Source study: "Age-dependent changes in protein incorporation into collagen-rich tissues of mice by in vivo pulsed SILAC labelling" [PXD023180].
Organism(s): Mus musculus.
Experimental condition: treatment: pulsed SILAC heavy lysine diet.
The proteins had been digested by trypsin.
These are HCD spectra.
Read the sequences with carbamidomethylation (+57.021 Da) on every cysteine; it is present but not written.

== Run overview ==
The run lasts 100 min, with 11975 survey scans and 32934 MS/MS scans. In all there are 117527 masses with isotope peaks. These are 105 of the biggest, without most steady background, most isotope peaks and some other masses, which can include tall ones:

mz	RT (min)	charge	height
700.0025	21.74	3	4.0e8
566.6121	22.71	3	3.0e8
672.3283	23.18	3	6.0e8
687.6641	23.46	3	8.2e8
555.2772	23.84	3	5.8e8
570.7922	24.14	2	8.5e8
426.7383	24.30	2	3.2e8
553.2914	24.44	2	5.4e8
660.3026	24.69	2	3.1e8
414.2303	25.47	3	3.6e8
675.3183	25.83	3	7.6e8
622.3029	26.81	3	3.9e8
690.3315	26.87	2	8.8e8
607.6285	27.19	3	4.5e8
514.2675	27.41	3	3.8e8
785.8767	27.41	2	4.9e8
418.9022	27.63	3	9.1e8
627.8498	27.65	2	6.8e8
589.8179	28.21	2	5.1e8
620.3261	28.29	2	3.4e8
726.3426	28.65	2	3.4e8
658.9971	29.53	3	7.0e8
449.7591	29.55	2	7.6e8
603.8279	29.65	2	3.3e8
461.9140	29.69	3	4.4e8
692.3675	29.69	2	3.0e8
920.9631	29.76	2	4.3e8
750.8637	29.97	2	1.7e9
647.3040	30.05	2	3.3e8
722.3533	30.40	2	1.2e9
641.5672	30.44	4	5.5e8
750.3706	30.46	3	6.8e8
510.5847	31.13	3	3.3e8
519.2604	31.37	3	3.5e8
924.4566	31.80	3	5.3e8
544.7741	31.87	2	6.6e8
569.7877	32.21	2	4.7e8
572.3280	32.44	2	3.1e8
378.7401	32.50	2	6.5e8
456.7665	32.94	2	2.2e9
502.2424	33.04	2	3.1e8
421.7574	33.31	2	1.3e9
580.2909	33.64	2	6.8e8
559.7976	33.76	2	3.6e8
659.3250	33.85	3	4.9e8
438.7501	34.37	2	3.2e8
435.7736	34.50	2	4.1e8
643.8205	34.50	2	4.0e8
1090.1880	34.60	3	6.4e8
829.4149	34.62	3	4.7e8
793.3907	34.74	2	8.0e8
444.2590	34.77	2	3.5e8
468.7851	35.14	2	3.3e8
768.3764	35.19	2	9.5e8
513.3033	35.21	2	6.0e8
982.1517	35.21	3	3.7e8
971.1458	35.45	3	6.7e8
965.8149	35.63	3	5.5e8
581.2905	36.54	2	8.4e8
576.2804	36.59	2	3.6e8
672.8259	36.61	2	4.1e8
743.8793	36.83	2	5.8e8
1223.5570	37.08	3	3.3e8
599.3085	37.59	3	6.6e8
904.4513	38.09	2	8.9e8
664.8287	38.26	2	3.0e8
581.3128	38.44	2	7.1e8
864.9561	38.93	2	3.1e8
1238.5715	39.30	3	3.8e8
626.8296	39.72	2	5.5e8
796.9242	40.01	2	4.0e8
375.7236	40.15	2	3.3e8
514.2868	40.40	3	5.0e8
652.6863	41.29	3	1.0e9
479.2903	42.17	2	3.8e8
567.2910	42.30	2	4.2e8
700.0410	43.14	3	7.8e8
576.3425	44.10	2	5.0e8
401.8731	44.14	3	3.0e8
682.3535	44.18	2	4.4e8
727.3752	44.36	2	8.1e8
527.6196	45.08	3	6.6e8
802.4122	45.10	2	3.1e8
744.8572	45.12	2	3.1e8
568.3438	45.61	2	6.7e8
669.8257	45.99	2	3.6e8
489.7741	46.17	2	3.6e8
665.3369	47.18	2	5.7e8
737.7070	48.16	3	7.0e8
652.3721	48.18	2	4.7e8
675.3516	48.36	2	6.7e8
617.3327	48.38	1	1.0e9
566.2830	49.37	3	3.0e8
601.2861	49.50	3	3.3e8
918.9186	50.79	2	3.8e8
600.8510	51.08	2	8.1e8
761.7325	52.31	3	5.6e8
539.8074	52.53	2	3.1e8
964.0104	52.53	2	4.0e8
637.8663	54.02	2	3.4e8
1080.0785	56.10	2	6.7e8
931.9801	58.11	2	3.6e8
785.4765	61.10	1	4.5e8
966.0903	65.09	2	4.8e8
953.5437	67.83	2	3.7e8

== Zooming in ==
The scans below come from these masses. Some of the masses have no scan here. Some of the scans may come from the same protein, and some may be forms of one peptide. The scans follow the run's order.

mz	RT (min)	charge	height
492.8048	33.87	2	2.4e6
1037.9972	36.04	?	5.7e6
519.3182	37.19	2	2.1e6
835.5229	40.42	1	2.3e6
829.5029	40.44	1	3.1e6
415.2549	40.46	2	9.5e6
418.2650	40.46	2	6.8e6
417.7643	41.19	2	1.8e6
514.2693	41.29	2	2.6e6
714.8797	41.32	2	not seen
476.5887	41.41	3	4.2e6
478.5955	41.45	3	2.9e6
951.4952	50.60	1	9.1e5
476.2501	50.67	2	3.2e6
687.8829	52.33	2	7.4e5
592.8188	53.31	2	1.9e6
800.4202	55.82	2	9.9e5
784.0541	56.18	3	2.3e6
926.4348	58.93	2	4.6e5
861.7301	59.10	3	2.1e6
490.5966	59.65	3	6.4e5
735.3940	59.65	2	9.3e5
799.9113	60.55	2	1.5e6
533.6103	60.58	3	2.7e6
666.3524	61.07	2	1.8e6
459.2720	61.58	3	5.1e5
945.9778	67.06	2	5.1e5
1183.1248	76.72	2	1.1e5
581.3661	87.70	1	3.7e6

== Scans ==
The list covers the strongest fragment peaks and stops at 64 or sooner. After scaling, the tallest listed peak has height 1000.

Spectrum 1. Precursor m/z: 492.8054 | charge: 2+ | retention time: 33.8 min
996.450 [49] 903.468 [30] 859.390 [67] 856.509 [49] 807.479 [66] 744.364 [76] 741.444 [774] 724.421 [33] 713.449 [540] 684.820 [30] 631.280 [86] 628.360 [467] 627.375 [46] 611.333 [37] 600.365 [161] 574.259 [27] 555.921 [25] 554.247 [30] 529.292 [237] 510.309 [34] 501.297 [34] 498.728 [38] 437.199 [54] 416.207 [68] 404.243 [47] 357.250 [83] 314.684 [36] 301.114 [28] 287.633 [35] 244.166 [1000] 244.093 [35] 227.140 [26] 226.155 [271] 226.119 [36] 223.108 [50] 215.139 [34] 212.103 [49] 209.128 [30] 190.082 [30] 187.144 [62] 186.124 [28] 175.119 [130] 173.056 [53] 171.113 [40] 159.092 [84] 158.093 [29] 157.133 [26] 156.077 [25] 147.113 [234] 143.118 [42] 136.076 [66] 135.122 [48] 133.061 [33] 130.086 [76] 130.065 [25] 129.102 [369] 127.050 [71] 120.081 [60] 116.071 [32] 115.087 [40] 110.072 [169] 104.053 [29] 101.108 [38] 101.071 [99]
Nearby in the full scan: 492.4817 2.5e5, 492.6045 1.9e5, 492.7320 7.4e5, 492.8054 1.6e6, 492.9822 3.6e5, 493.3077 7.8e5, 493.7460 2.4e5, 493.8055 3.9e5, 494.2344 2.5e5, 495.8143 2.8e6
Sequence: RMQLVLPK 99%
Source protein: Glia-derived nexin (Serpine2, Q07235)
Assignments:
- 244.166: y2
- 741.444: b6
- 713.449: a6
- 628.360: b5
- 129.102: y1-H2O
- 226.155: y2-H2O
- 529.292: b4
- 147.113: y1
- 600.365: a5
- 101.071: Imm-Q
- 357.250: y3
- 130.086: y1-NH3
- 416.207: b3
- 101.108: Imm-K
- 611.333: b5-NH3
- 314.684: b5++
- 501.297: a4
- 724.421: b6-NH3
- 104.053: Imm-M
- 227.140: y2-NH3
Likely interfering peptide: IGDQWDKQHDLGHMMR/4 at m/z 492.48, with b2 171.113, y1 175.119, y3 437.199, y4 574.259, y5 631.280, y6 744.364, y7 859.390, y8 996.450

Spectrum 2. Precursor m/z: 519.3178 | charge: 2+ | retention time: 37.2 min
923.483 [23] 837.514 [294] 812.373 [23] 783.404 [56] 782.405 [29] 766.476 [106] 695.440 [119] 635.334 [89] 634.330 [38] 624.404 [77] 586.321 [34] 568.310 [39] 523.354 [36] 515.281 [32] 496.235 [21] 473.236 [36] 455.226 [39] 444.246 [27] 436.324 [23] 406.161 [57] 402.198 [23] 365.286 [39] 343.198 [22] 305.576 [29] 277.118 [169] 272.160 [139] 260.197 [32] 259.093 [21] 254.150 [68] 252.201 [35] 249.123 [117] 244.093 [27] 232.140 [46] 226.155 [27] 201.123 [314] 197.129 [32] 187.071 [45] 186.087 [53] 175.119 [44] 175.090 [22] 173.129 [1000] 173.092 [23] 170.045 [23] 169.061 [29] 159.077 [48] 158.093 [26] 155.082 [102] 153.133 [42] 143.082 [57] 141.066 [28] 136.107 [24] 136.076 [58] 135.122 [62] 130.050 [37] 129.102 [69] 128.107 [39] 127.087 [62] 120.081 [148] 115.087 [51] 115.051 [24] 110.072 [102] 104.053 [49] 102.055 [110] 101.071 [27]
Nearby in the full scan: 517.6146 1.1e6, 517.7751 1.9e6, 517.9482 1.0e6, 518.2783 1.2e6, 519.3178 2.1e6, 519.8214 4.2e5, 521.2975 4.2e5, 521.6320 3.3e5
Sequence: SIAAATSALVK(+6) 99%
Source protein: Talin-1 (Tln1, P26039) (or a close relative)
Assignments:
- 173.129: a2
- 201.123: b2
- 837.514: y9
- 272.160: b3
- 695.440: y7
- 766.476: y8
- 155.082: int. AT-H2O
- 624.404: y6
- 254.150: b3-H2O
- 135.122: y1-H2O
- 143.082: int. AA
- 115.087: int. AA-CO
- 159.077: int. SA
- 153.133: y1
- 365.286: y3
- 523.354: y5
- 252.201: y2
- 515.281: b6
- 141.066: int. SA-H2O
- 136.107: y1-NH3
- 173.092: int. AT
- 436.324: y4
- 343.198: b4

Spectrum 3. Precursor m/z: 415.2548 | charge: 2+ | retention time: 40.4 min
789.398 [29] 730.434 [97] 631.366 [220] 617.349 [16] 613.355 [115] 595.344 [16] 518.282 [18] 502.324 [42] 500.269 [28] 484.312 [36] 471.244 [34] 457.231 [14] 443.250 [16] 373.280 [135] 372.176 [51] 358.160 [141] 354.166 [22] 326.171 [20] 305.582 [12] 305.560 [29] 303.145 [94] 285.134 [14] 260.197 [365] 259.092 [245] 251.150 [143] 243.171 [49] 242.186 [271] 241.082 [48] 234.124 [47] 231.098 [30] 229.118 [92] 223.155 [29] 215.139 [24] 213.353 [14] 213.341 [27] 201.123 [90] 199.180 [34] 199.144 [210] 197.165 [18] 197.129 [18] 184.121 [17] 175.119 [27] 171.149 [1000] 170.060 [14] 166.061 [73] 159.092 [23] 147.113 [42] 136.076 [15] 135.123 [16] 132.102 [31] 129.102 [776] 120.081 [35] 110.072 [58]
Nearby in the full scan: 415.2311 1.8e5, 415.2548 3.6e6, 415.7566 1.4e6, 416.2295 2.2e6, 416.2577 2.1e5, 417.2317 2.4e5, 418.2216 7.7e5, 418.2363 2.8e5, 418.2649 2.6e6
Sequence: VVEELLK 99%
Source protein: Myosin XVIIIb (Myo18b, E9PV66)
Assignments:
- 171.149: a2
- 129.102: y1-H2O
- 260.197: y2
- 242.186: y2-H2O
- 259.092: int. EE
- 631.366: y5
- 199.144: b2
- 358.160: int. VEE
- 373.280: y3
- 613.355: y5-H2O
- 730.434: y6
- 229.118: int. VE
- 201.123: int. VE-CO
- 372.176: int. EEL
- 243.171: y2-NH3
- 241.082: int. EE-H2O
- 502.324: y4
- 147.113: y1
- 484.312: y4-H2O
- 471.244: int. VEEL
- 231.098: int. EE-CO
- 354.166: int. EEL-H2O
- 457.231: b4

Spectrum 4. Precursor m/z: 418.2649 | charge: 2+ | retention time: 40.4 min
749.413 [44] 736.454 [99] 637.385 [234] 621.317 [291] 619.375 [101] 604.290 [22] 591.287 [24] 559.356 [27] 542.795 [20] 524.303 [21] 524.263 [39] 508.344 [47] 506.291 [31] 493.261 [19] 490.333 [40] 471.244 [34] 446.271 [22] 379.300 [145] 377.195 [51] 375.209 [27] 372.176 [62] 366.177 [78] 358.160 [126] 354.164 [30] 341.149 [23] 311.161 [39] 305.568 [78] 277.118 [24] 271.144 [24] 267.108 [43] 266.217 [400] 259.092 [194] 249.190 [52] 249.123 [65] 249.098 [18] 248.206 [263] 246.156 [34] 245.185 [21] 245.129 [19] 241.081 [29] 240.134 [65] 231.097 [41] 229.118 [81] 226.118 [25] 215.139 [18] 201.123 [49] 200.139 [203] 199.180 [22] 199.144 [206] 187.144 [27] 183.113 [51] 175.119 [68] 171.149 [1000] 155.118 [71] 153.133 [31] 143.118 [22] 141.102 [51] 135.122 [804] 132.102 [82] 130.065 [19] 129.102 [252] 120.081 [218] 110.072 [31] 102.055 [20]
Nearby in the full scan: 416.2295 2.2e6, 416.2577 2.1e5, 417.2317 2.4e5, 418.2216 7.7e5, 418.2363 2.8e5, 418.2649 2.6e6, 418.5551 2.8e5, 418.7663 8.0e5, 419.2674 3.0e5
Against scan 3, this peptide measures about 6.02 Da heavier. The peaks in common include scan 3's b2. Shifted by that mass: scan 3's y1 to 153.133, y2 to 266.217, y3 to 379.300, y4 to 508.344, y5 to 637.385.
Sequence: VVEELLK(+6) 99%
Source protein: Myosin XVIIIb (Myo18b, E9PV66)
Assignments:
- 171.149: a2
- 135.122: y1-H2O
- 266.217: y2
- 248.206: y2-H2O
- 637.385: y5
- 199.144: b2
- 379.300: y3
- 358.160: int. VEE
- 619.375: y5-H2O
- 736.454: y6
- 372.176: int. EEL
- 249.190: y2-NH3
- 508.344: y4
- 490.333: y4-H2O
- 471.244: int. VEEL
- 153.133: y1
- 354.164: int. EEL-H2O
- 102.055: Imm-E

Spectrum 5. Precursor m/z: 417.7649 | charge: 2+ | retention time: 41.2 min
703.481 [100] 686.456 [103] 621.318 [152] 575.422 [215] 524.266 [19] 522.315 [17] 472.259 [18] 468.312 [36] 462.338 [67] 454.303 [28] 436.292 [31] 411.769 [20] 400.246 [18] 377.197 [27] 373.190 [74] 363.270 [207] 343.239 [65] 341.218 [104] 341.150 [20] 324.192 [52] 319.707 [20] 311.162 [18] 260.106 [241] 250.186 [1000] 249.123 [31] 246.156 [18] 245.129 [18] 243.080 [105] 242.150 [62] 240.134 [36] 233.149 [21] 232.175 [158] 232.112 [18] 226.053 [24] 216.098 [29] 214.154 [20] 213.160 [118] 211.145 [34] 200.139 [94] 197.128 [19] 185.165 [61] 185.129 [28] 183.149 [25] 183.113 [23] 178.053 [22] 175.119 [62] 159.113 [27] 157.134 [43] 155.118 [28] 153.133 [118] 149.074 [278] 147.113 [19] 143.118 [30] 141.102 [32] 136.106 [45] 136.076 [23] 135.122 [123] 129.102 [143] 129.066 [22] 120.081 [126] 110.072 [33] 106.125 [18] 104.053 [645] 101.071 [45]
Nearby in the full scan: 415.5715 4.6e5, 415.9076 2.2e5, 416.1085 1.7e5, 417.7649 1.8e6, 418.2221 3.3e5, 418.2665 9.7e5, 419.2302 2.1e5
Sequence: MQLVLPK(+6) 99%
Source protein: Glia-derived nexin (Serpine2, Q07235)
Assignments:
- 250.186: y2
- 104.053: Imm-M
- 260.106: b2
- 575.422: y5
- 363.270: y3
- 232.175: y2-H2O
- 135.122: y1-H2O
- 153.133: y1
- 213.160: int. LV
- 243.080: b2-NH3
- 341.218: int. QLV
- 686.456: y6-NH3
- 703.481: y6
- 373.190: b3
- 462.338: y4
- 242.150: int. QL
- 185.165: int. LV-CO
- 101.071: Imm-Q
- 136.106: y1-NH3
- 211.145: int. LP
- 454.303: int. QLVL
- 183.149: int. LP-CO
- 214.154: int. QL-CO
- 232.112: a2
- 472.259: b4

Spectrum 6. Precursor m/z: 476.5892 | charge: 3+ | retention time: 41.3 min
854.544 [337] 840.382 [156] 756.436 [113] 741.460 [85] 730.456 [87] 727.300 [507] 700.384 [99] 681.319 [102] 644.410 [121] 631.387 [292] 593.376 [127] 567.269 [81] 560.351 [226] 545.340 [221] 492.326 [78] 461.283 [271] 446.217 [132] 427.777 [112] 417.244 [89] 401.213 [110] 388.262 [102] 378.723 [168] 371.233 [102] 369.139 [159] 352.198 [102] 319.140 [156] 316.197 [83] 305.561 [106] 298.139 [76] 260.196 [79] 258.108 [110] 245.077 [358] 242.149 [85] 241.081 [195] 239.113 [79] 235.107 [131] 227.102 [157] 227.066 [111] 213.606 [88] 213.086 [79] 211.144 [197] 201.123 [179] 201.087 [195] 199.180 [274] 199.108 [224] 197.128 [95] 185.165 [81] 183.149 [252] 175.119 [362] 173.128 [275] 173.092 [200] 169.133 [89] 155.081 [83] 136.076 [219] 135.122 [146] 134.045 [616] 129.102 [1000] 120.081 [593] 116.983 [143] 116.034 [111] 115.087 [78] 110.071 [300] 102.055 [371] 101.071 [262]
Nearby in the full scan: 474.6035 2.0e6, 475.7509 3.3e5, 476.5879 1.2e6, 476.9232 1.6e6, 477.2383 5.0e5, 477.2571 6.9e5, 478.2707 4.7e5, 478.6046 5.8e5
Sequence: LKTHLPIFSQED 60%
Source protein: Ectonucleotide pyrophosphatase/phosphodiesterase family member 1 (Enpp1, P06802), if the peptide is right
Assignments:
- 134.045: y1
- 120.081: Imm-F
- 102.055: Imm-E
- 245.077: y2-H2O
- 110.071: Imm-H
- 101.071: Imm-Q
- 593.376: b5
- 116.034: y1-H2O

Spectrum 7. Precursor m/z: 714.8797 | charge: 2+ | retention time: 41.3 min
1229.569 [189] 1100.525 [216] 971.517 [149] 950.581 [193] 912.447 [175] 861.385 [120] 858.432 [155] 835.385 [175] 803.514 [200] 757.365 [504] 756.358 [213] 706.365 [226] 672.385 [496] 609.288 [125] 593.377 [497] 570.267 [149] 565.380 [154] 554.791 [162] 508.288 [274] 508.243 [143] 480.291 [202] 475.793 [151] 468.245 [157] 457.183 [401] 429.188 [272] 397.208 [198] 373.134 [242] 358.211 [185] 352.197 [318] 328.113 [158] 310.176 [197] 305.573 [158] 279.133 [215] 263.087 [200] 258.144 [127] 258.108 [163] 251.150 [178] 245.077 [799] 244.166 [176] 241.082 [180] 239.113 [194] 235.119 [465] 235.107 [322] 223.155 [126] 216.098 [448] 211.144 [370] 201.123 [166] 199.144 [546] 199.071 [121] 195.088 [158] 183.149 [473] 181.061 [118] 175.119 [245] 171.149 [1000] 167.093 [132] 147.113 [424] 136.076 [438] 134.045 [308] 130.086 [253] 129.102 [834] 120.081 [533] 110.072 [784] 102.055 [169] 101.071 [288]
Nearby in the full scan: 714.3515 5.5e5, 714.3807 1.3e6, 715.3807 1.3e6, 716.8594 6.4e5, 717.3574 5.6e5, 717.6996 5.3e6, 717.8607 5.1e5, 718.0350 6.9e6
Sequence: LKTHLPIFSQED at M+1 99%
Source protein: Ectonucleotide pyrophosphatase/phosphodiesterase family member 1 (Enpp1, P06802)
Assignments:
- 245.077: y2-H2O
- 110.072: Imm-H
- 120.081: Imm-F
- 593.377: b5
- 352.197: int. THL
- 134.045: y1
- 101.071: Imm-Q
- 373.134: y3-H2O
- 480.291: b4
- 263.087: y2
- 803.514: b7
- 950.581: b8
- 358.211: int. PIF
- 835.385: y7
- 102.055: Imm-E
- 565.380: a5
- 475.793: b8++

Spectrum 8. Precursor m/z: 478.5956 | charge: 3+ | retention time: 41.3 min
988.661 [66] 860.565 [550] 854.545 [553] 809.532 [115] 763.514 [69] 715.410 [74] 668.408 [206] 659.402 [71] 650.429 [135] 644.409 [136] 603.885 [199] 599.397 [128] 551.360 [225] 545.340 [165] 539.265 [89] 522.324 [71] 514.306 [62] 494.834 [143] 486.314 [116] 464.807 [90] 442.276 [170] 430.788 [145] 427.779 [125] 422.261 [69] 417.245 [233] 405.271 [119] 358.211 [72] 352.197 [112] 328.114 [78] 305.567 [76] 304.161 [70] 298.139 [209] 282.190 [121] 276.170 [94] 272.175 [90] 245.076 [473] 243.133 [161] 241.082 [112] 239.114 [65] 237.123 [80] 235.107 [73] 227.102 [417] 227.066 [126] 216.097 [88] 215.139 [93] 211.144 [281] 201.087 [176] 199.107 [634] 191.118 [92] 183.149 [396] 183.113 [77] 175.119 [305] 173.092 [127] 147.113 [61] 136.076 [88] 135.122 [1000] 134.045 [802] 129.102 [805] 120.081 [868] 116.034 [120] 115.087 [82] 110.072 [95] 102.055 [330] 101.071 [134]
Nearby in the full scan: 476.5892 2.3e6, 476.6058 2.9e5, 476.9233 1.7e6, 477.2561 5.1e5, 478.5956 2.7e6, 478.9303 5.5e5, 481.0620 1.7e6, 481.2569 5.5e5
Sequence: LK(+6)THLPIFSQED 70%
Source protein: Ectonucleotide pyrophosphatase/phosphodiesterase family member 1 (Enpp1, P06802), if the peptide is right
Assignments:
- 120.081: Imm-F
- 134.045: y1
- 245.076: y2-H2O
- 102.055: Imm-E
- 101.071: Imm-Q
- 599.397: b5
- 116.034: y1-H2O
- 405.271: b7++
- 486.314: b4
- 809.532: b7
- 352.197: int. THL
- 110.072: Imm-H
- 358.211: int. PIF
- 522.324: b9++

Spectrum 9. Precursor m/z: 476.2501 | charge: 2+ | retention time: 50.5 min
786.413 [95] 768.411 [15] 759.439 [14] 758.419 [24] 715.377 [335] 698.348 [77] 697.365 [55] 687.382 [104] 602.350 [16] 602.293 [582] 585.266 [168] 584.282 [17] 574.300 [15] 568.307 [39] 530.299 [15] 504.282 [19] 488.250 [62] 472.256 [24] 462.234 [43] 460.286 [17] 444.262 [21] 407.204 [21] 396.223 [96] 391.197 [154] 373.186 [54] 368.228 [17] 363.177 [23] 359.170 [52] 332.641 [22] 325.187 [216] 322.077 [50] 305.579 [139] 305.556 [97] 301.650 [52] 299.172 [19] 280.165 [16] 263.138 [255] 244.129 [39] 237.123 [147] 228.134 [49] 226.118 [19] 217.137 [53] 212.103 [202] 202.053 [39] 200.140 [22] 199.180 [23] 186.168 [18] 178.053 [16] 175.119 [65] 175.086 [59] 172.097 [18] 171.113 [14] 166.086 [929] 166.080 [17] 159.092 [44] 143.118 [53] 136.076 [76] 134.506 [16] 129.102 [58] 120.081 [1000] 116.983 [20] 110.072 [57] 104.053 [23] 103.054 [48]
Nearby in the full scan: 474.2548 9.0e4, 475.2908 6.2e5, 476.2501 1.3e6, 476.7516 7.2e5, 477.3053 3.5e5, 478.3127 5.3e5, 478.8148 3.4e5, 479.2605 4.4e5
Sequence: GAVPYVQAF 95%
Source protein: Adenylyl cyclase-associated protein 1 (Cap1, P40124)
Assignments:
- 120.081: Imm-F
- 166.086: y1
- 715.377: b7
- 263.138: int. YV
- 325.187: b4
- 391.197: int. YVQ
- 237.123: y2
- 687.382: a7
- 786.413: b8
- 698.348: b7-NH3
- 136.076: Imm-Y
- 488.250: b5
- 697.365: b7-H2O
- 143.118: int. AV-CO
- 228.134: b3
- 462.234: int. YVQA
- 758.419: a8
- 200.140: a3
- 299.172: int. VQA
- 171.113: int. AV

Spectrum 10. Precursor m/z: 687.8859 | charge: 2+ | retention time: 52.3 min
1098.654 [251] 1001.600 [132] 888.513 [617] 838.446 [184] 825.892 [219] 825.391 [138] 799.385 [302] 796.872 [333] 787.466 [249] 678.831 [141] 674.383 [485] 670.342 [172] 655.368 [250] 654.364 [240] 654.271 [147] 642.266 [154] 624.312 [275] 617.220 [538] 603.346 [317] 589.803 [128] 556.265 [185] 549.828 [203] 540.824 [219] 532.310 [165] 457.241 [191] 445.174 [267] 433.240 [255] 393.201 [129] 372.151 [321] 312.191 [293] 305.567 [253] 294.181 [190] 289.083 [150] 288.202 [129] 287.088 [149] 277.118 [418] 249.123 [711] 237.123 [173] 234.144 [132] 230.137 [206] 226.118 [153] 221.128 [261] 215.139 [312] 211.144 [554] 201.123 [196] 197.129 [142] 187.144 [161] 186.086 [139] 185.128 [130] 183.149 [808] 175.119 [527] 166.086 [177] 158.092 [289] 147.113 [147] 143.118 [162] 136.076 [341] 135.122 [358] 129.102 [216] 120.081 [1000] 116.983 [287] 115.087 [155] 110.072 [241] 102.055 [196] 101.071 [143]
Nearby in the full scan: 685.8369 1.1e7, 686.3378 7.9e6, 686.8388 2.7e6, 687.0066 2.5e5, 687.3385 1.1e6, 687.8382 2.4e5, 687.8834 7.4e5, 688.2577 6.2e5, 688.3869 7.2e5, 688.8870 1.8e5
Sequence: FEPLTLAAVGAASK 99%
Source protein: Talin-1 (Tln1, P26039)
Assignments:
- 120.081: Imm-F
- 249.123: a2
- 888.513: y10
- 674.383: y8
- 277.118: b2
- 603.346: y7
- 312.191: int. PLT
- 433.240: y5
- 1098.654: y12
- 787.466: y9
- 540.824: y12-H2O++
- 129.102: y1-H2O
- 549.828: y12++
- 102.055: Imm-E
- 294.181: int. PLT-H2O
- 532.310: y6
- 147.113: y1
- 1001.600: y11
- 234.144: y2

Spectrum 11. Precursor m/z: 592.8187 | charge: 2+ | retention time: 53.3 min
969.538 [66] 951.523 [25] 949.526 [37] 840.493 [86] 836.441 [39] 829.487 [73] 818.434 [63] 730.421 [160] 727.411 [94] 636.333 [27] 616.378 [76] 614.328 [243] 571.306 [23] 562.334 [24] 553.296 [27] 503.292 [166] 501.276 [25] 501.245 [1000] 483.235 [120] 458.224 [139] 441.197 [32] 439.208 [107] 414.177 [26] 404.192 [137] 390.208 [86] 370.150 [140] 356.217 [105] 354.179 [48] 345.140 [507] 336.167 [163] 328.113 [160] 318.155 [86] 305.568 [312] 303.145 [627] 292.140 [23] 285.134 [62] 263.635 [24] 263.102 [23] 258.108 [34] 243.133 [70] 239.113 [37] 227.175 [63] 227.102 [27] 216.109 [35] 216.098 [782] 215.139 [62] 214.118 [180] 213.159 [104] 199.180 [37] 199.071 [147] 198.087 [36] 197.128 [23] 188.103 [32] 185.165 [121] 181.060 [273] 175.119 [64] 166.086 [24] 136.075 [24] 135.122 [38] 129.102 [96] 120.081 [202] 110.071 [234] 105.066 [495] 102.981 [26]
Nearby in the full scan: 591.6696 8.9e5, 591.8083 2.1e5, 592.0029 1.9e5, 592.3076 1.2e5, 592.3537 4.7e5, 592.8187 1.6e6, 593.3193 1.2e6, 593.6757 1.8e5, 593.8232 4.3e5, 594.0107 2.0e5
Sequence: SQEILIPTHF 99%
Source protein: Ectonucleotide pyrophosphatase/phosphodiesterase family member 1 (Enpp1, P06802)
Assignments:
- 501.245: y4
- 216.098: b2
- 303.145: y2
- 345.140: b3
- 614.328: y5
- 110.071: Imm-H
- 120.081: Imm-F
- 336.167: int. PTH
- 328.113: b3-NH3
- 199.071: b2-NH3
- 458.224: b4
- 404.192: y3
- 483.235: y4-H2O
- 356.217: int. EIL
- 727.411: y6
- 318.155: int. PTH-H2O
- 840.493: y7
- 243.133: int. EI
- 969.538: y8
- 227.175: int. IL
- 285.134: y2-H2O
- 215.139: int. EI-CO
- 199.180: int. IL-CO
- 239.113: int. TH
- 198.087: b2-H2O
- 258.108: int. QE
- 188.103: a2
- 441.197: b4-NH3
- 553.296: b5-H2O
- 951.523: y8-H2O
- 501.276: b9-H2O++
- 166.086: y1
- 571.306: b5

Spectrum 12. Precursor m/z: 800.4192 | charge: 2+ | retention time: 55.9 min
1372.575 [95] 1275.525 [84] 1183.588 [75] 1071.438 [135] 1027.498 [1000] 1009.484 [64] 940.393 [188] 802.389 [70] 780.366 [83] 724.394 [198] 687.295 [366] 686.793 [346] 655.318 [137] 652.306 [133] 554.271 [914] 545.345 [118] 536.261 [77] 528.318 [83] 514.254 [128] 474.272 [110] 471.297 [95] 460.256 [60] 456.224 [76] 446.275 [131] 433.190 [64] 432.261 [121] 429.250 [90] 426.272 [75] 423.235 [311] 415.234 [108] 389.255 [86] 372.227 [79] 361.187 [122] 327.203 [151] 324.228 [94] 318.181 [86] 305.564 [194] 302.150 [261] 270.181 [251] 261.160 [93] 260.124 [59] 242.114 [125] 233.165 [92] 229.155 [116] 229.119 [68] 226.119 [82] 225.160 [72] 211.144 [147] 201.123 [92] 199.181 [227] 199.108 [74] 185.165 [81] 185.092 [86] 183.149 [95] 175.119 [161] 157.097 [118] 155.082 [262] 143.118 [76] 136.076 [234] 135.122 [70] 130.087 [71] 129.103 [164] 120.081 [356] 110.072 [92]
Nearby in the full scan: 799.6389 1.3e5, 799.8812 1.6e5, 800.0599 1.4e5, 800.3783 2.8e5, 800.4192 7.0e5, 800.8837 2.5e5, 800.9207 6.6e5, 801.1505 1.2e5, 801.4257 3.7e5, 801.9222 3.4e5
Sequence: GVLFGVPGAFTPGCSK(+6) 99%
Source protein: Peroxiredoxin-5, mitochondrial (Prdx5, P99029)
Assignments:
- 1027.498: y10
- 554.271: y5
- 120.081: Imm-F
- 270.181: b3
- 129.103: a2
- 655.318: y6
- 446.275: a5
- 514.254: y10++
- 157.097: b2
- 474.272: b5
- 318.181: int. LFG
- 226.119: int. PGA
- 536.261: y5-H2O
- 1183.588: y12
- 135.122: y1-H2O
- 802.389: y7
- 1009.484: y10-H2O

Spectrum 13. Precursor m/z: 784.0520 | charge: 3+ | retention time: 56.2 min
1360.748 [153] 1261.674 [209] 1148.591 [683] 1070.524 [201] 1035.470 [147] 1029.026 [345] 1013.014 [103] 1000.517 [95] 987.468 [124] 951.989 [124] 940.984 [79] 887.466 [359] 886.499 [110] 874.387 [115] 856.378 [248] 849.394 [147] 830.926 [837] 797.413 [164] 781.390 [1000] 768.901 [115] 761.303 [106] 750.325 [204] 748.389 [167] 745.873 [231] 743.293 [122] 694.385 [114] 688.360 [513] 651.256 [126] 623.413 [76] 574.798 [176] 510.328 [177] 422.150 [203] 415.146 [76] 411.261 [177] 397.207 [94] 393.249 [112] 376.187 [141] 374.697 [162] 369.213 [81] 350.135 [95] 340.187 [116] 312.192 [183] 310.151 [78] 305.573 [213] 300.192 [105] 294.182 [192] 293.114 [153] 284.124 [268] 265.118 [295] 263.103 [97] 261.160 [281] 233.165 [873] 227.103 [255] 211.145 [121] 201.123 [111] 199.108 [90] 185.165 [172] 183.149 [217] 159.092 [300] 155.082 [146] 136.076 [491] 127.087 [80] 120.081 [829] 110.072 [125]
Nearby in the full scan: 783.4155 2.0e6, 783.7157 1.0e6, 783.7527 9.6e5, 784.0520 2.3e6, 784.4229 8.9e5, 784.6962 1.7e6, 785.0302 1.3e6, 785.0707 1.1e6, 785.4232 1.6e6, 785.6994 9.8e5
Sequence: DSGGTKKGVTTGTSSAPQPSMPEK at M+2 40%
Source protein: Myosin XVIIIb (Myo18b, E9PV66), if the peptide is right
Assignments:
- 830.926: b18++
- 265.118: b6-NH3++

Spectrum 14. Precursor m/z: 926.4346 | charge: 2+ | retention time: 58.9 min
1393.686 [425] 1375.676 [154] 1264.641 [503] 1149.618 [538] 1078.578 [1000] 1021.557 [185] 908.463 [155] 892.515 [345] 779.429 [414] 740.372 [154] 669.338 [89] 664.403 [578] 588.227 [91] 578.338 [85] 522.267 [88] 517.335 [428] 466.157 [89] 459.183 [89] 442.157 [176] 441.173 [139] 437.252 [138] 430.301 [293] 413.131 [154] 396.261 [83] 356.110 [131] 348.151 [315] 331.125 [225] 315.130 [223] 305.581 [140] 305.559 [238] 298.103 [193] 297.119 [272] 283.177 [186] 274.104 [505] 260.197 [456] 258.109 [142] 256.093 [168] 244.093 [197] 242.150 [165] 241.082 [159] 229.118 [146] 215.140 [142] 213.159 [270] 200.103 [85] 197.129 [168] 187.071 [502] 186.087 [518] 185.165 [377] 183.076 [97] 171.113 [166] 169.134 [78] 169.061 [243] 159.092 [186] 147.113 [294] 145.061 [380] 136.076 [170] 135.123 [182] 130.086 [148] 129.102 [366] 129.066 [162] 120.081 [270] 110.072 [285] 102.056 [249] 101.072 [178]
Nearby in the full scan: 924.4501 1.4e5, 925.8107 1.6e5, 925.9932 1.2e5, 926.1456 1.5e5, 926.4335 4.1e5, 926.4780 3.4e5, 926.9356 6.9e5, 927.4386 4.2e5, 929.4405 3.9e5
Sequence: SGEGQEDAGELDFSGLLK 99%
Source protein: Myosin-binding protein C, slow-type (Mybpc1, A0A571BEN1)
Assignments:
- 1078.578: y10
- 664.403: y6
- 1149.618: y11
- 186.087: int. GQ
- 274.104: b3
- 1264.641: y12
- 187.071: int. GE
- 260.197: y2
- 517.335: y5
- 1393.686: y13
- 779.429: y7
- 145.061: b2
- 129.102: y1-H2O
- 892.515: y8
- 147.113: y1
- 430.301: y4
- 297.119: int. EGQ-H2O
- 120.081: Imm-F
- 102.056: Imm-E
- 169.061: int. GE-H2O
- 331.125: b4
- 315.130: int. EGQ
- 244.093: int. GEG
- 1021.557: y9
- 101.072: Imm-Q
- 442.157: b5-NH3
- 256.093: b3-H2O
- 171.113: int. GL
- 129.066: int. AG
- 1375.676: y13-H2O
- 130.086: y1-NH3
- 229.118: int. LD
- 258.109: int. QE
- 441.173: b5-H2O
- 588.227: b6
- 459.183: b5

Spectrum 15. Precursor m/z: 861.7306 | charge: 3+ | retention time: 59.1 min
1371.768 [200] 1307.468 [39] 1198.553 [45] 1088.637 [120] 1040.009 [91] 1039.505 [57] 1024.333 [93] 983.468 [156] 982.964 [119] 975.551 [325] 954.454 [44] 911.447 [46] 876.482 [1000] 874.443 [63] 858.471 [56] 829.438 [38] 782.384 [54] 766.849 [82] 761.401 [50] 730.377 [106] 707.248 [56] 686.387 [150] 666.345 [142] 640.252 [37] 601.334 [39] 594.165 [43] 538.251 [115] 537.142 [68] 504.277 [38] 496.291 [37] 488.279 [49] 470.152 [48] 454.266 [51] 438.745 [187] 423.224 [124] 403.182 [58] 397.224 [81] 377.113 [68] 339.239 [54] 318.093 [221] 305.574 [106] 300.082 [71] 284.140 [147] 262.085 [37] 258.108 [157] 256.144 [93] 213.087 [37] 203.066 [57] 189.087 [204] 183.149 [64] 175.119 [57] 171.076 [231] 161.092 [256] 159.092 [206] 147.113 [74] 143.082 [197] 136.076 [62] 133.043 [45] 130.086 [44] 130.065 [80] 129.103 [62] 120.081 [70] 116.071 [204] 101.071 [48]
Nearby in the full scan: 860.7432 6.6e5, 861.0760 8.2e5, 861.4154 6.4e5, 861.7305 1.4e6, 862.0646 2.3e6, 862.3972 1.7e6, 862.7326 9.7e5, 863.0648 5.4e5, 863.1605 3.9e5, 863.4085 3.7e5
Sequence: STSN(deam)DLGCTCDPWIVPIKDFEK 90%; or STSNDLGCTCDPWIVPIKDFEK at M+1 5%
The 1 Da shift has two readings: isotope or deamidation.
Source protein: Ectonucleotide pyrophosphatase/phosphodiesterase family member 1 (Enpp1, P06802)
Assignments (first sequence):
- 876.482: y7
- 975.551: y8
- 161.092: a2
- 171.076: b2-H2O
- 318.093: int. SN(deam)D
- 159.092: Imm-W
- 189.087: b2
- 1371.768: y11
- 438.745: y7++
- 258.108: b3-H2O
- 983.468: y16++ isotope
- 686.387: y11++
- 284.140: int. PW
- 666.345: y5
- 423.224: y3
- 1088.637: y9
- 982.964: y16++
- 538.251: y4
- 730.377: int. PIKDFE
- 256.144: int. PW-CO
- 1040.009: y17++ isotope
- 397.224: int. PWI
- 147.113: y1
- 300.082: int. SN(deam)D-H2O
- 120.081: Imm-F
- 377.113: int. TCD
- 537.142: int. CTCD
- 874.443: y14++
- 129.103: y1-H2O
- 203.066: int. SN(deam)
- 1039.505: y17++
- 858.471: y7-H2O
- 339.239: int. PIK
- 454.266: int. PIKD
- 488.279: y8++
- 133.043: Imm-C(cam)
- 954.454: y15++
- 130.086: y1-NH3
- 601.334: int. PIKDF
- 262.085: int. CT
- 213.087: int. DP
- 496.291: int. PWIV

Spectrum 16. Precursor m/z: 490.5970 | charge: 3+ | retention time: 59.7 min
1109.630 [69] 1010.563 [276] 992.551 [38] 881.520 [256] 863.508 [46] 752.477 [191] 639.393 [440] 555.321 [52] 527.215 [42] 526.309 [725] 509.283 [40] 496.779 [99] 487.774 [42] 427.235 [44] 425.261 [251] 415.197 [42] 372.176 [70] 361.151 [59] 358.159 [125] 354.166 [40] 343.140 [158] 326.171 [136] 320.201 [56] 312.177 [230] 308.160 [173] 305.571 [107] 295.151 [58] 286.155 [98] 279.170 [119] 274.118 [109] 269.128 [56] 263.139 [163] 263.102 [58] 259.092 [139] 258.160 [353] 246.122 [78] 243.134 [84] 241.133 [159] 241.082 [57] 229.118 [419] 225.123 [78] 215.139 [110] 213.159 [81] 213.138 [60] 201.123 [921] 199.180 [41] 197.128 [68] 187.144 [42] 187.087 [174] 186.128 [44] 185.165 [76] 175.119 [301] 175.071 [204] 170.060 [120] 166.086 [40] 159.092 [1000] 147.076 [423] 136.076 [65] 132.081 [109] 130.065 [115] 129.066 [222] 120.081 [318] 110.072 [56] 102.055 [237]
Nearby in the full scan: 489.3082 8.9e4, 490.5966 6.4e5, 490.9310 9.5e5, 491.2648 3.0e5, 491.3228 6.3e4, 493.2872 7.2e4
Sequence: SSWVEELLTLHR 99%
Source protein: Ectonucleotide pyrophosphatase/phosphodiesterase family member 1 (Enpp1, P06802)
Assignments:
- 159.092: Imm-W
- 201.123: int. VE-CO
- 526.309: y4
- 639.393: y5
- 147.076: a2
- 229.118: int. VE
- 258.160: int. WV-CO
- 175.119: y1
- 1010.563: y8
- 881.520: y7
- 425.261: y3
- 102.055: Imm-E
- 312.177: y2
- 175.071: b2
- 752.477: y6
- 343.140: b3-H2O
- 259.092: int. EE
- 358.159: int. VEE
- 215.139: int. LT
- 274.118: int. SW
- 496.779: y8-H2O++
- 286.155: int. WV
- 243.134: int. EL
- 225.123: int. EL-H2O
- 246.122: int. SW-CO
- 372.176: int. EEL
- 1109.630: y9
- 197.128: int. LT-H2O
- 361.151: b3
- 295.151: y2-NH3
- 241.082: int. EE-H2O
- 110.072: Imm-H
- 320.201: y5++
- 555.321: y9++
- 863.508: y7-H2O
- 187.144: int. LT-CO
- 415.197: int. WVE
- 354.166: int. EEL-H2O
- 509.283: y4-NH3
- 992.551: y8-H2O

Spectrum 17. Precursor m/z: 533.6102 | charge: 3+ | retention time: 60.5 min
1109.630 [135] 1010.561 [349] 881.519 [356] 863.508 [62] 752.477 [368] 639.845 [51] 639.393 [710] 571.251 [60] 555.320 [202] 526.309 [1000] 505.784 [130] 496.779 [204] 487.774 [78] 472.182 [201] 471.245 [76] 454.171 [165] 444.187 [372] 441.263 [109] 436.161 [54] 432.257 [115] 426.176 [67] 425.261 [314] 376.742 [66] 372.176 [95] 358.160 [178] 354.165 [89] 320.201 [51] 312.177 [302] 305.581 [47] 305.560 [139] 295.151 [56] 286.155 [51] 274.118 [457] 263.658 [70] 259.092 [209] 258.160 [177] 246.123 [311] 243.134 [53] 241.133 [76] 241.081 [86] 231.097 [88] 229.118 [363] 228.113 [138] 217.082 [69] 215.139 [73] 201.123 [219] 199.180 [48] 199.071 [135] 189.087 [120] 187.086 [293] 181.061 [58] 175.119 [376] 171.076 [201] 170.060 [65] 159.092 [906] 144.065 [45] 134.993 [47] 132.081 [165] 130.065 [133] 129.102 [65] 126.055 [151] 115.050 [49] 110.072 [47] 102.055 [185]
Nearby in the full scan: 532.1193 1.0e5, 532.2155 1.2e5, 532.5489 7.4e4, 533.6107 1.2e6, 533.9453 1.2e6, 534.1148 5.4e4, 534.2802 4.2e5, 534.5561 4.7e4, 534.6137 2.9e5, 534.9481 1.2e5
Relative to scan 16, this peptide measures about 129.04 Da heavier. The peaks in common include that scan's y4, y5, y5++, y6, y7, y8, y9 and y9++.
Sequence: ESSWVEELLTLHR 99%
Source protein: Ectonucleotide pyrophosphatase/phosphodiesterase family member 1 (Enpp1, P06802)
Assignments:
- 526.309: y4
- 159.092: Imm-W
- 639.393: y5
- 274.118: int. SW
- 175.119: y1
- 752.477: y6
- 229.118: int. VE
- 881.519: y7
- 1010.561: y8
- 425.261: y3
- 246.123: int. SW-CO
- 312.177: y2
- 201.123: int. VE-CO
- 259.092: int. EE
- 496.779: y8-H2O++
- 555.320: y9++
- 472.182: b4-H2O
- 102.055: a1
- 358.160: int. VEE
- 258.160: int. WV-CO
- 1109.630: y9
- 199.071: b2-H2O
- 505.784: y8++
- 189.087: a2
- 432.257: y7-H2O++
- 441.263: y7++
- 372.176: int. EEL
- 354.165: int. EEL-H2O
- 231.097: int. EE-CO
- 241.081: int. EE-H2O
- 471.245: int. VEEL
- 215.139: int. LT
- 263.658: y4++
- 217.082: b2
- 376.742: y6++
- 863.508: y7-H2O
- 571.251: b5-H2O
- 295.151: y2-NH3
- 243.134: int. EL
- 286.155: int. WV
- 639.845: y10-NH3++
- 320.201: y5++
- 110.072: Imm-H

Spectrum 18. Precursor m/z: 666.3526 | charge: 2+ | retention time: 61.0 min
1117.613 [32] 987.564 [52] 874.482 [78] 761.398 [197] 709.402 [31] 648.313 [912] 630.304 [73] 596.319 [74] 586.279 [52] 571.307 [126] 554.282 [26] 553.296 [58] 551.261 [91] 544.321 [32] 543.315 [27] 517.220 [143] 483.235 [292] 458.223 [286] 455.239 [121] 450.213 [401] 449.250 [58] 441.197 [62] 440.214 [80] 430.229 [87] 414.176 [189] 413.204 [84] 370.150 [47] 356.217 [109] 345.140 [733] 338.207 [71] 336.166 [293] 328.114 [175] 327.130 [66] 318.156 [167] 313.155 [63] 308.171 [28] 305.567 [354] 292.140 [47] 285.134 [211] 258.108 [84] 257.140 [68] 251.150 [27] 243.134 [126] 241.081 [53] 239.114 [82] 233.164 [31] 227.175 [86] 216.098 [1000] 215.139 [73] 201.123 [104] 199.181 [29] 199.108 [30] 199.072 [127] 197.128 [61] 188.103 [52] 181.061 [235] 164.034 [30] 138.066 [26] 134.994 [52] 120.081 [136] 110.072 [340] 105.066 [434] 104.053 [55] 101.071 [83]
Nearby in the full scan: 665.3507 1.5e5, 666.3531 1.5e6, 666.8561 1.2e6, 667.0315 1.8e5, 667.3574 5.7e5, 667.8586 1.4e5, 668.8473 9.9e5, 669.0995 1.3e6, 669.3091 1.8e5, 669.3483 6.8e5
Against scan 11, the neutral mass is about 147.07 Da heavier. The peaks in common include scan 11's b2, b3, b4 and b5. Moved by the same mass: scan 11's y1 to 313.155 (y2 here), y2 to 450.213 (y3 here), y3 to 551.261 (y4 here), y4 to 648.313 (y5 here), y5 to 761.398 (y6 here).
Sequence: SQEILIPTHFF 99%
Source protein: Ectonucleotide pyrophosphatase/phosphodiesterase family member 1 (Enpp1, P06802)
Assignments:
- 216.098: b2
- 648.313: y5
- 345.140: b3
- 450.213: y3
- 110.072: Imm-H
- 336.166: int. PTH
- 483.235: int. PTHF
- 458.223: b4
- 285.134: int. HF
- 761.398: y6
- 328.114: b3-NH3
- 318.156: int. PTH-H2O
- 120.081: Imm-F
- 199.072: b2-NH3
- 571.307: b5
- 243.134: int. EI
- 356.217: int. EIL
- 551.261: y4
- 430.229: a4
- 227.175: int. IL
- 258.108: int. QE
- 101.071: Imm-Q
- 239.114: int. TH
- 440.214: b4-H2O
- 874.482: y7
- 215.139: int. EI-CO
- 630.304: y5-H2O
- 338.207: int. EIL-H2O
- 257.140: int. HF-CO
- 327.130: b3-H2O
- 313.155: y2
- 441.197: b4-NH3
- 553.296: b5-H2O
- 449.250: int. IPTH
- 987.564: y8
- 188.103: a2
- 199.108: int. PT
- 199.181: int. IL-CO
- 543.315: a5
- 554.282: b5-NH3

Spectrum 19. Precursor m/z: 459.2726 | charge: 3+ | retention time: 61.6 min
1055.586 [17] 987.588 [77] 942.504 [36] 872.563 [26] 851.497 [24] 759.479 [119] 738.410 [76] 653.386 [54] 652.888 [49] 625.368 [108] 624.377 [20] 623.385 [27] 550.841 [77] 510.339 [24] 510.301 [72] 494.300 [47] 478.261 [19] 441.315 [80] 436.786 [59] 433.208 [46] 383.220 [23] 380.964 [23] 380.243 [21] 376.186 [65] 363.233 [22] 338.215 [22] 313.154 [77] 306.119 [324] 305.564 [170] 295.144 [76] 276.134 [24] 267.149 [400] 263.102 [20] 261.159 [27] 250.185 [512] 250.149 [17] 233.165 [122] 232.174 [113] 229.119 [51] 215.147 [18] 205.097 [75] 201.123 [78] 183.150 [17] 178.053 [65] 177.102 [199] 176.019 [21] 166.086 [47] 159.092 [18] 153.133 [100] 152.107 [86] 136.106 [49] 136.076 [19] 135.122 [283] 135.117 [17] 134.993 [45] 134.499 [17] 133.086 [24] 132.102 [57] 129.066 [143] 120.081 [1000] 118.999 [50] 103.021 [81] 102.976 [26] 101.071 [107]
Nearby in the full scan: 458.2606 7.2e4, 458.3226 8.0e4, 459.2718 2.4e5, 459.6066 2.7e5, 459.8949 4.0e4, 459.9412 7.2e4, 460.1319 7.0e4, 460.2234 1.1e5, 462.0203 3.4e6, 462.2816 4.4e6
Sequence: AGFLDLK(+6)DFLPK(+6) 99%
Source protein: Talin-1 (Tln1, P26039)
Assignments:
- 120.081: Imm-F
- 250.185: y2
- 135.122: y1-H2O
- 177.102: int. GF-CO
- 129.066: b2
- 233.165: int. FL-CO
- 759.479: y6
- 232.174: y2-H2O
- 625.368: y5
- 101.071: a2
- 153.133: y1
- 201.123: int. LD-CO
- 987.588: y8
- 550.841: y9++
- 205.097: int. GF
- 510.301: int. LK(+6)DF
- 376.186: int. FLD
- 436.786: y7++
- 653.386: y11++ isotope
- 229.119: int. LD
- 136.106: y1-NH3
- 652.888: y11++
- 494.300: y8++
- 433.208: int. GFLD
- 261.159: int. FL
- 872.563: y7
- 276.134: b3
- 510.339: y4
- 363.233: int. DLK(+6)
- 380.243: y6++
- 624.377: y10++
- 263.102: int. DF
- 478.261: int. DLK(+6)D
- 250.149: int. K(+6)D

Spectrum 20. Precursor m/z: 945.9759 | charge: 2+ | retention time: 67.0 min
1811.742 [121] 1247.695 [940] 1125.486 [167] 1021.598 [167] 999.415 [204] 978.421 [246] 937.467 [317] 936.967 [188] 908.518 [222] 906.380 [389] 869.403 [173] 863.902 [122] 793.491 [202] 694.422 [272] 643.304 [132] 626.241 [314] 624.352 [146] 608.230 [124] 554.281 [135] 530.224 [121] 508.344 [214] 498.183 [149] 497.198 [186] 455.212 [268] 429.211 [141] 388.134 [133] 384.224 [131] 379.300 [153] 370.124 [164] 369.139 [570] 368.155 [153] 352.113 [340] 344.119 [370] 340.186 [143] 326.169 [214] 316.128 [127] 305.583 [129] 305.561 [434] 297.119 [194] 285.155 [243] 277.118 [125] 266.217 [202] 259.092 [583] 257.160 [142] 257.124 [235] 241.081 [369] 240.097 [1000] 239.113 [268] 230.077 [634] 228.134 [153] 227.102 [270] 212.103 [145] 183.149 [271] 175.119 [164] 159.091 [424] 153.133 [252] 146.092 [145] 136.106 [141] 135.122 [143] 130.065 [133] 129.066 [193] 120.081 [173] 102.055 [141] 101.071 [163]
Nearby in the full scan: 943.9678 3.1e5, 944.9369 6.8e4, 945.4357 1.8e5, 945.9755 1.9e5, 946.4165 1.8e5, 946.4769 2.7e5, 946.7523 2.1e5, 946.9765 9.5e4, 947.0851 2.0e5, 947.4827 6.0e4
Sequence: QQEEEPEIDVWELLK(+6) 99%
Source protein: Myosin-binding protein C, slow-type (Mybpc1, A0A571BEN1)
Assignments:
- 240.097: b2-NH3
- 1247.695: y10
- 259.092: int. EE
- 369.139: b3-NH3
- 159.091: Imm-W
- 241.081: int. EE-H2O
- 937.467: p-NH3++
- 626.241: b5-H2O
- 694.422: y5
- 227.102: int. EP
- 239.113: b2-H2O
- 455.212: int. PEID
- 153.133: y1
- 257.124: b2
- 908.518: y7
- 508.344: y4
- 266.217: y2
- 793.491: y6
- 936.967: p-H2O++
- 497.198: b4-H2O
- 1021.598: y8
- 370.124: int. EEE-H2O
- 101.071: a1
- 368.155: b3-H2O
- 379.300: y3
- 498.183: b4-NH3
- 624.352: y10++
- 135.122: y1-H2O
- 340.186: int. PEI
- 136.106: y1-NH3
- 429.211: int. WEL
- 102.055: Imm-E
- 554.281: int. PEIDV
- 388.134: int. EEE
- 316.128: int. WE
- 530.224: int. DVWE

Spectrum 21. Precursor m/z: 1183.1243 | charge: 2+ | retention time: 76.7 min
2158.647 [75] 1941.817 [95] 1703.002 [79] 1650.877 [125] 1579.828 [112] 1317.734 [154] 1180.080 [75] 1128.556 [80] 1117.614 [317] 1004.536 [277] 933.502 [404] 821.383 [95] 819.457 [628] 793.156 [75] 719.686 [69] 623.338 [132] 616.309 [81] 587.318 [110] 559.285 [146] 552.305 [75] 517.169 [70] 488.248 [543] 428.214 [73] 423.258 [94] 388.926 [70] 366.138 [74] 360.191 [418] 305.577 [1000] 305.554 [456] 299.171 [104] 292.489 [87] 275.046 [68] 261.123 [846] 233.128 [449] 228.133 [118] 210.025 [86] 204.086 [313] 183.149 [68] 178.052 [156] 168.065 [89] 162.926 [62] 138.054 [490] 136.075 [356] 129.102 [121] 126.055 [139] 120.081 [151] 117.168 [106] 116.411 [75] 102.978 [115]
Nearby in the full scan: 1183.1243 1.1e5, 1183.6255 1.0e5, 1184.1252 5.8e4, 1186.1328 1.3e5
Relative to scan 9, the neutral mass is about 1413.75 Da heavier. The peaks in common include that scan's b3 and b5. Shifted by that mass: that scan's y1 to 1579.828 (y14 here), y2 to 1650.877 (y15 here).
Sequence: GAVPYVQAFDSLLANPVAEYLK 99%
Source protein: Adenylyl cyclase-associated protein 1 (Cap1, P40124)
Assignments:
- 819.457: y7
- 488.248: b5
- 360.191: int. VPY
- 933.502: y8
- 136.075: Imm-Y
- 1117.614: y10
- 1004.536: y9
- 1317.734: y12
- 120.081: Imm-F
- 559.285: int. PYVQA
- 623.338: y5
- 1650.877: y15
- 129.102: y1-H2O
- 228.133: b3
- 1579.828: y14
- 587.318: b6
- 299.171: int. VQA
- 423.258: y3
- 552.305: y4

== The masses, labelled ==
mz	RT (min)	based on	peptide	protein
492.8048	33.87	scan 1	RMQLVLPK	Serpine2
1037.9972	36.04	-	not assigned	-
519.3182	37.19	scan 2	SIAAATSALVK(+6)	Tln1 (or a close relative)
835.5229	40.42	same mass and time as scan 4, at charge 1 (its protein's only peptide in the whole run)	VVEELLK(+6)	Myo18b (rests on one peptide)
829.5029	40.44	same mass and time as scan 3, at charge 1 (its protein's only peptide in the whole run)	VVEELLK	Myo18b (rests on one peptide)
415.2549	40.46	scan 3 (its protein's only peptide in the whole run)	VVEELLK	Myo18b (rests on one peptide)
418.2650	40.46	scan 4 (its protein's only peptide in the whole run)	VVEELLK(+6)	Myo18b (rests on one peptide)
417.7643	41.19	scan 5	MQLVLPK(+6)	Serpine2
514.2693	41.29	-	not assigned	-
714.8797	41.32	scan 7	LKTHLPIFSQED at M+1	Enpp1
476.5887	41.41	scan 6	LKTHLPIFSQED (uncertain)	Enpp1, if the peptide is right
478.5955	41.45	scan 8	LK(+6)THLPIFSQED (uncertain)	Enpp1, if the peptide is right
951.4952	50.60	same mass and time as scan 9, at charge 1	GAVPYVQAF	Cap1
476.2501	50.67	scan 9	GAVPYVQAF	Cap1
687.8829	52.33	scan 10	FEPLTLAAVGAASK	Tln1
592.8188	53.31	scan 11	SQEILIPTHF	Enpp1
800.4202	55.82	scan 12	GVLFGVPGAFTPGCSK(+6)	Prdx5
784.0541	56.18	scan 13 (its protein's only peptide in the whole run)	DSGGTKKGVTTGTSSAPQPSMPEK at M+2 (only a guess)	Myo18b, if the peptide is right (rests on one peptide)
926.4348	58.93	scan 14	SGEGQEDAGELDFSGLLK	Mybpc1
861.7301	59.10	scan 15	STSN(deam)DLGCTCDPWIVPIKDFEK	Enpp1
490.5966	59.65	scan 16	SSWVEELLTLHR	Enpp1
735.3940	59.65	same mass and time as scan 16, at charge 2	SSWVEELLTLHR	Enpp1
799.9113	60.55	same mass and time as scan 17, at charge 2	ESSWVEELLTLHR	Enpp1
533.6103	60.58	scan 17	ESSWVEELLTLHR	Enpp1
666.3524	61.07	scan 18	SQEILIPTHFF	Enpp1
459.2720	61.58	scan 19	AGFLDLK(+6)DFLPK(+6)	Tln1
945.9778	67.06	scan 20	QQEEEPEIDVWELLK(+6)	Mybpc1
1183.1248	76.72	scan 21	GAVPYVQAFDSLLANPVAEYLK	Cap1
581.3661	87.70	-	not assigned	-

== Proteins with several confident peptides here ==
- Scans 1 and 5: 2 peptides of Glia-derived nexin (Serpine2, Q07235). These scans cover residues 288-295 of its 397 residues.
- Scans 2, 10 and 19: 3 peptides of Talin-1 (Tln1, P26039). These scans cover residues 257-268, 1738-1751 and 2351-2361 of its 2541 residues. 1 of the peptides could also come from a close relative.
- Scans 7, 11, 15, 16, 17 and 18: 6 peptides of Ectonucleotide pyrophosphatase/phosphodiesterase family member 1 (Enpp1, P06802). These scans cover residues 600-621, 803-813, 855-867 and 895-906 of its 906 residues. Scans 6 and 8 may belong here too.
- Scans 9 and 21: 2 peptides of Adenylyl cyclase-associated protein 1 (Cap1, P40124). These scans cover residues 38-59 of its 474 residues.
- Scans 14 and 20: 2 peptides of Myosin-binding protein C, slow-type (Mybpc1, A0A571BEN1). These scans cover residues 165-182 and 188-202 of its 1139 residues.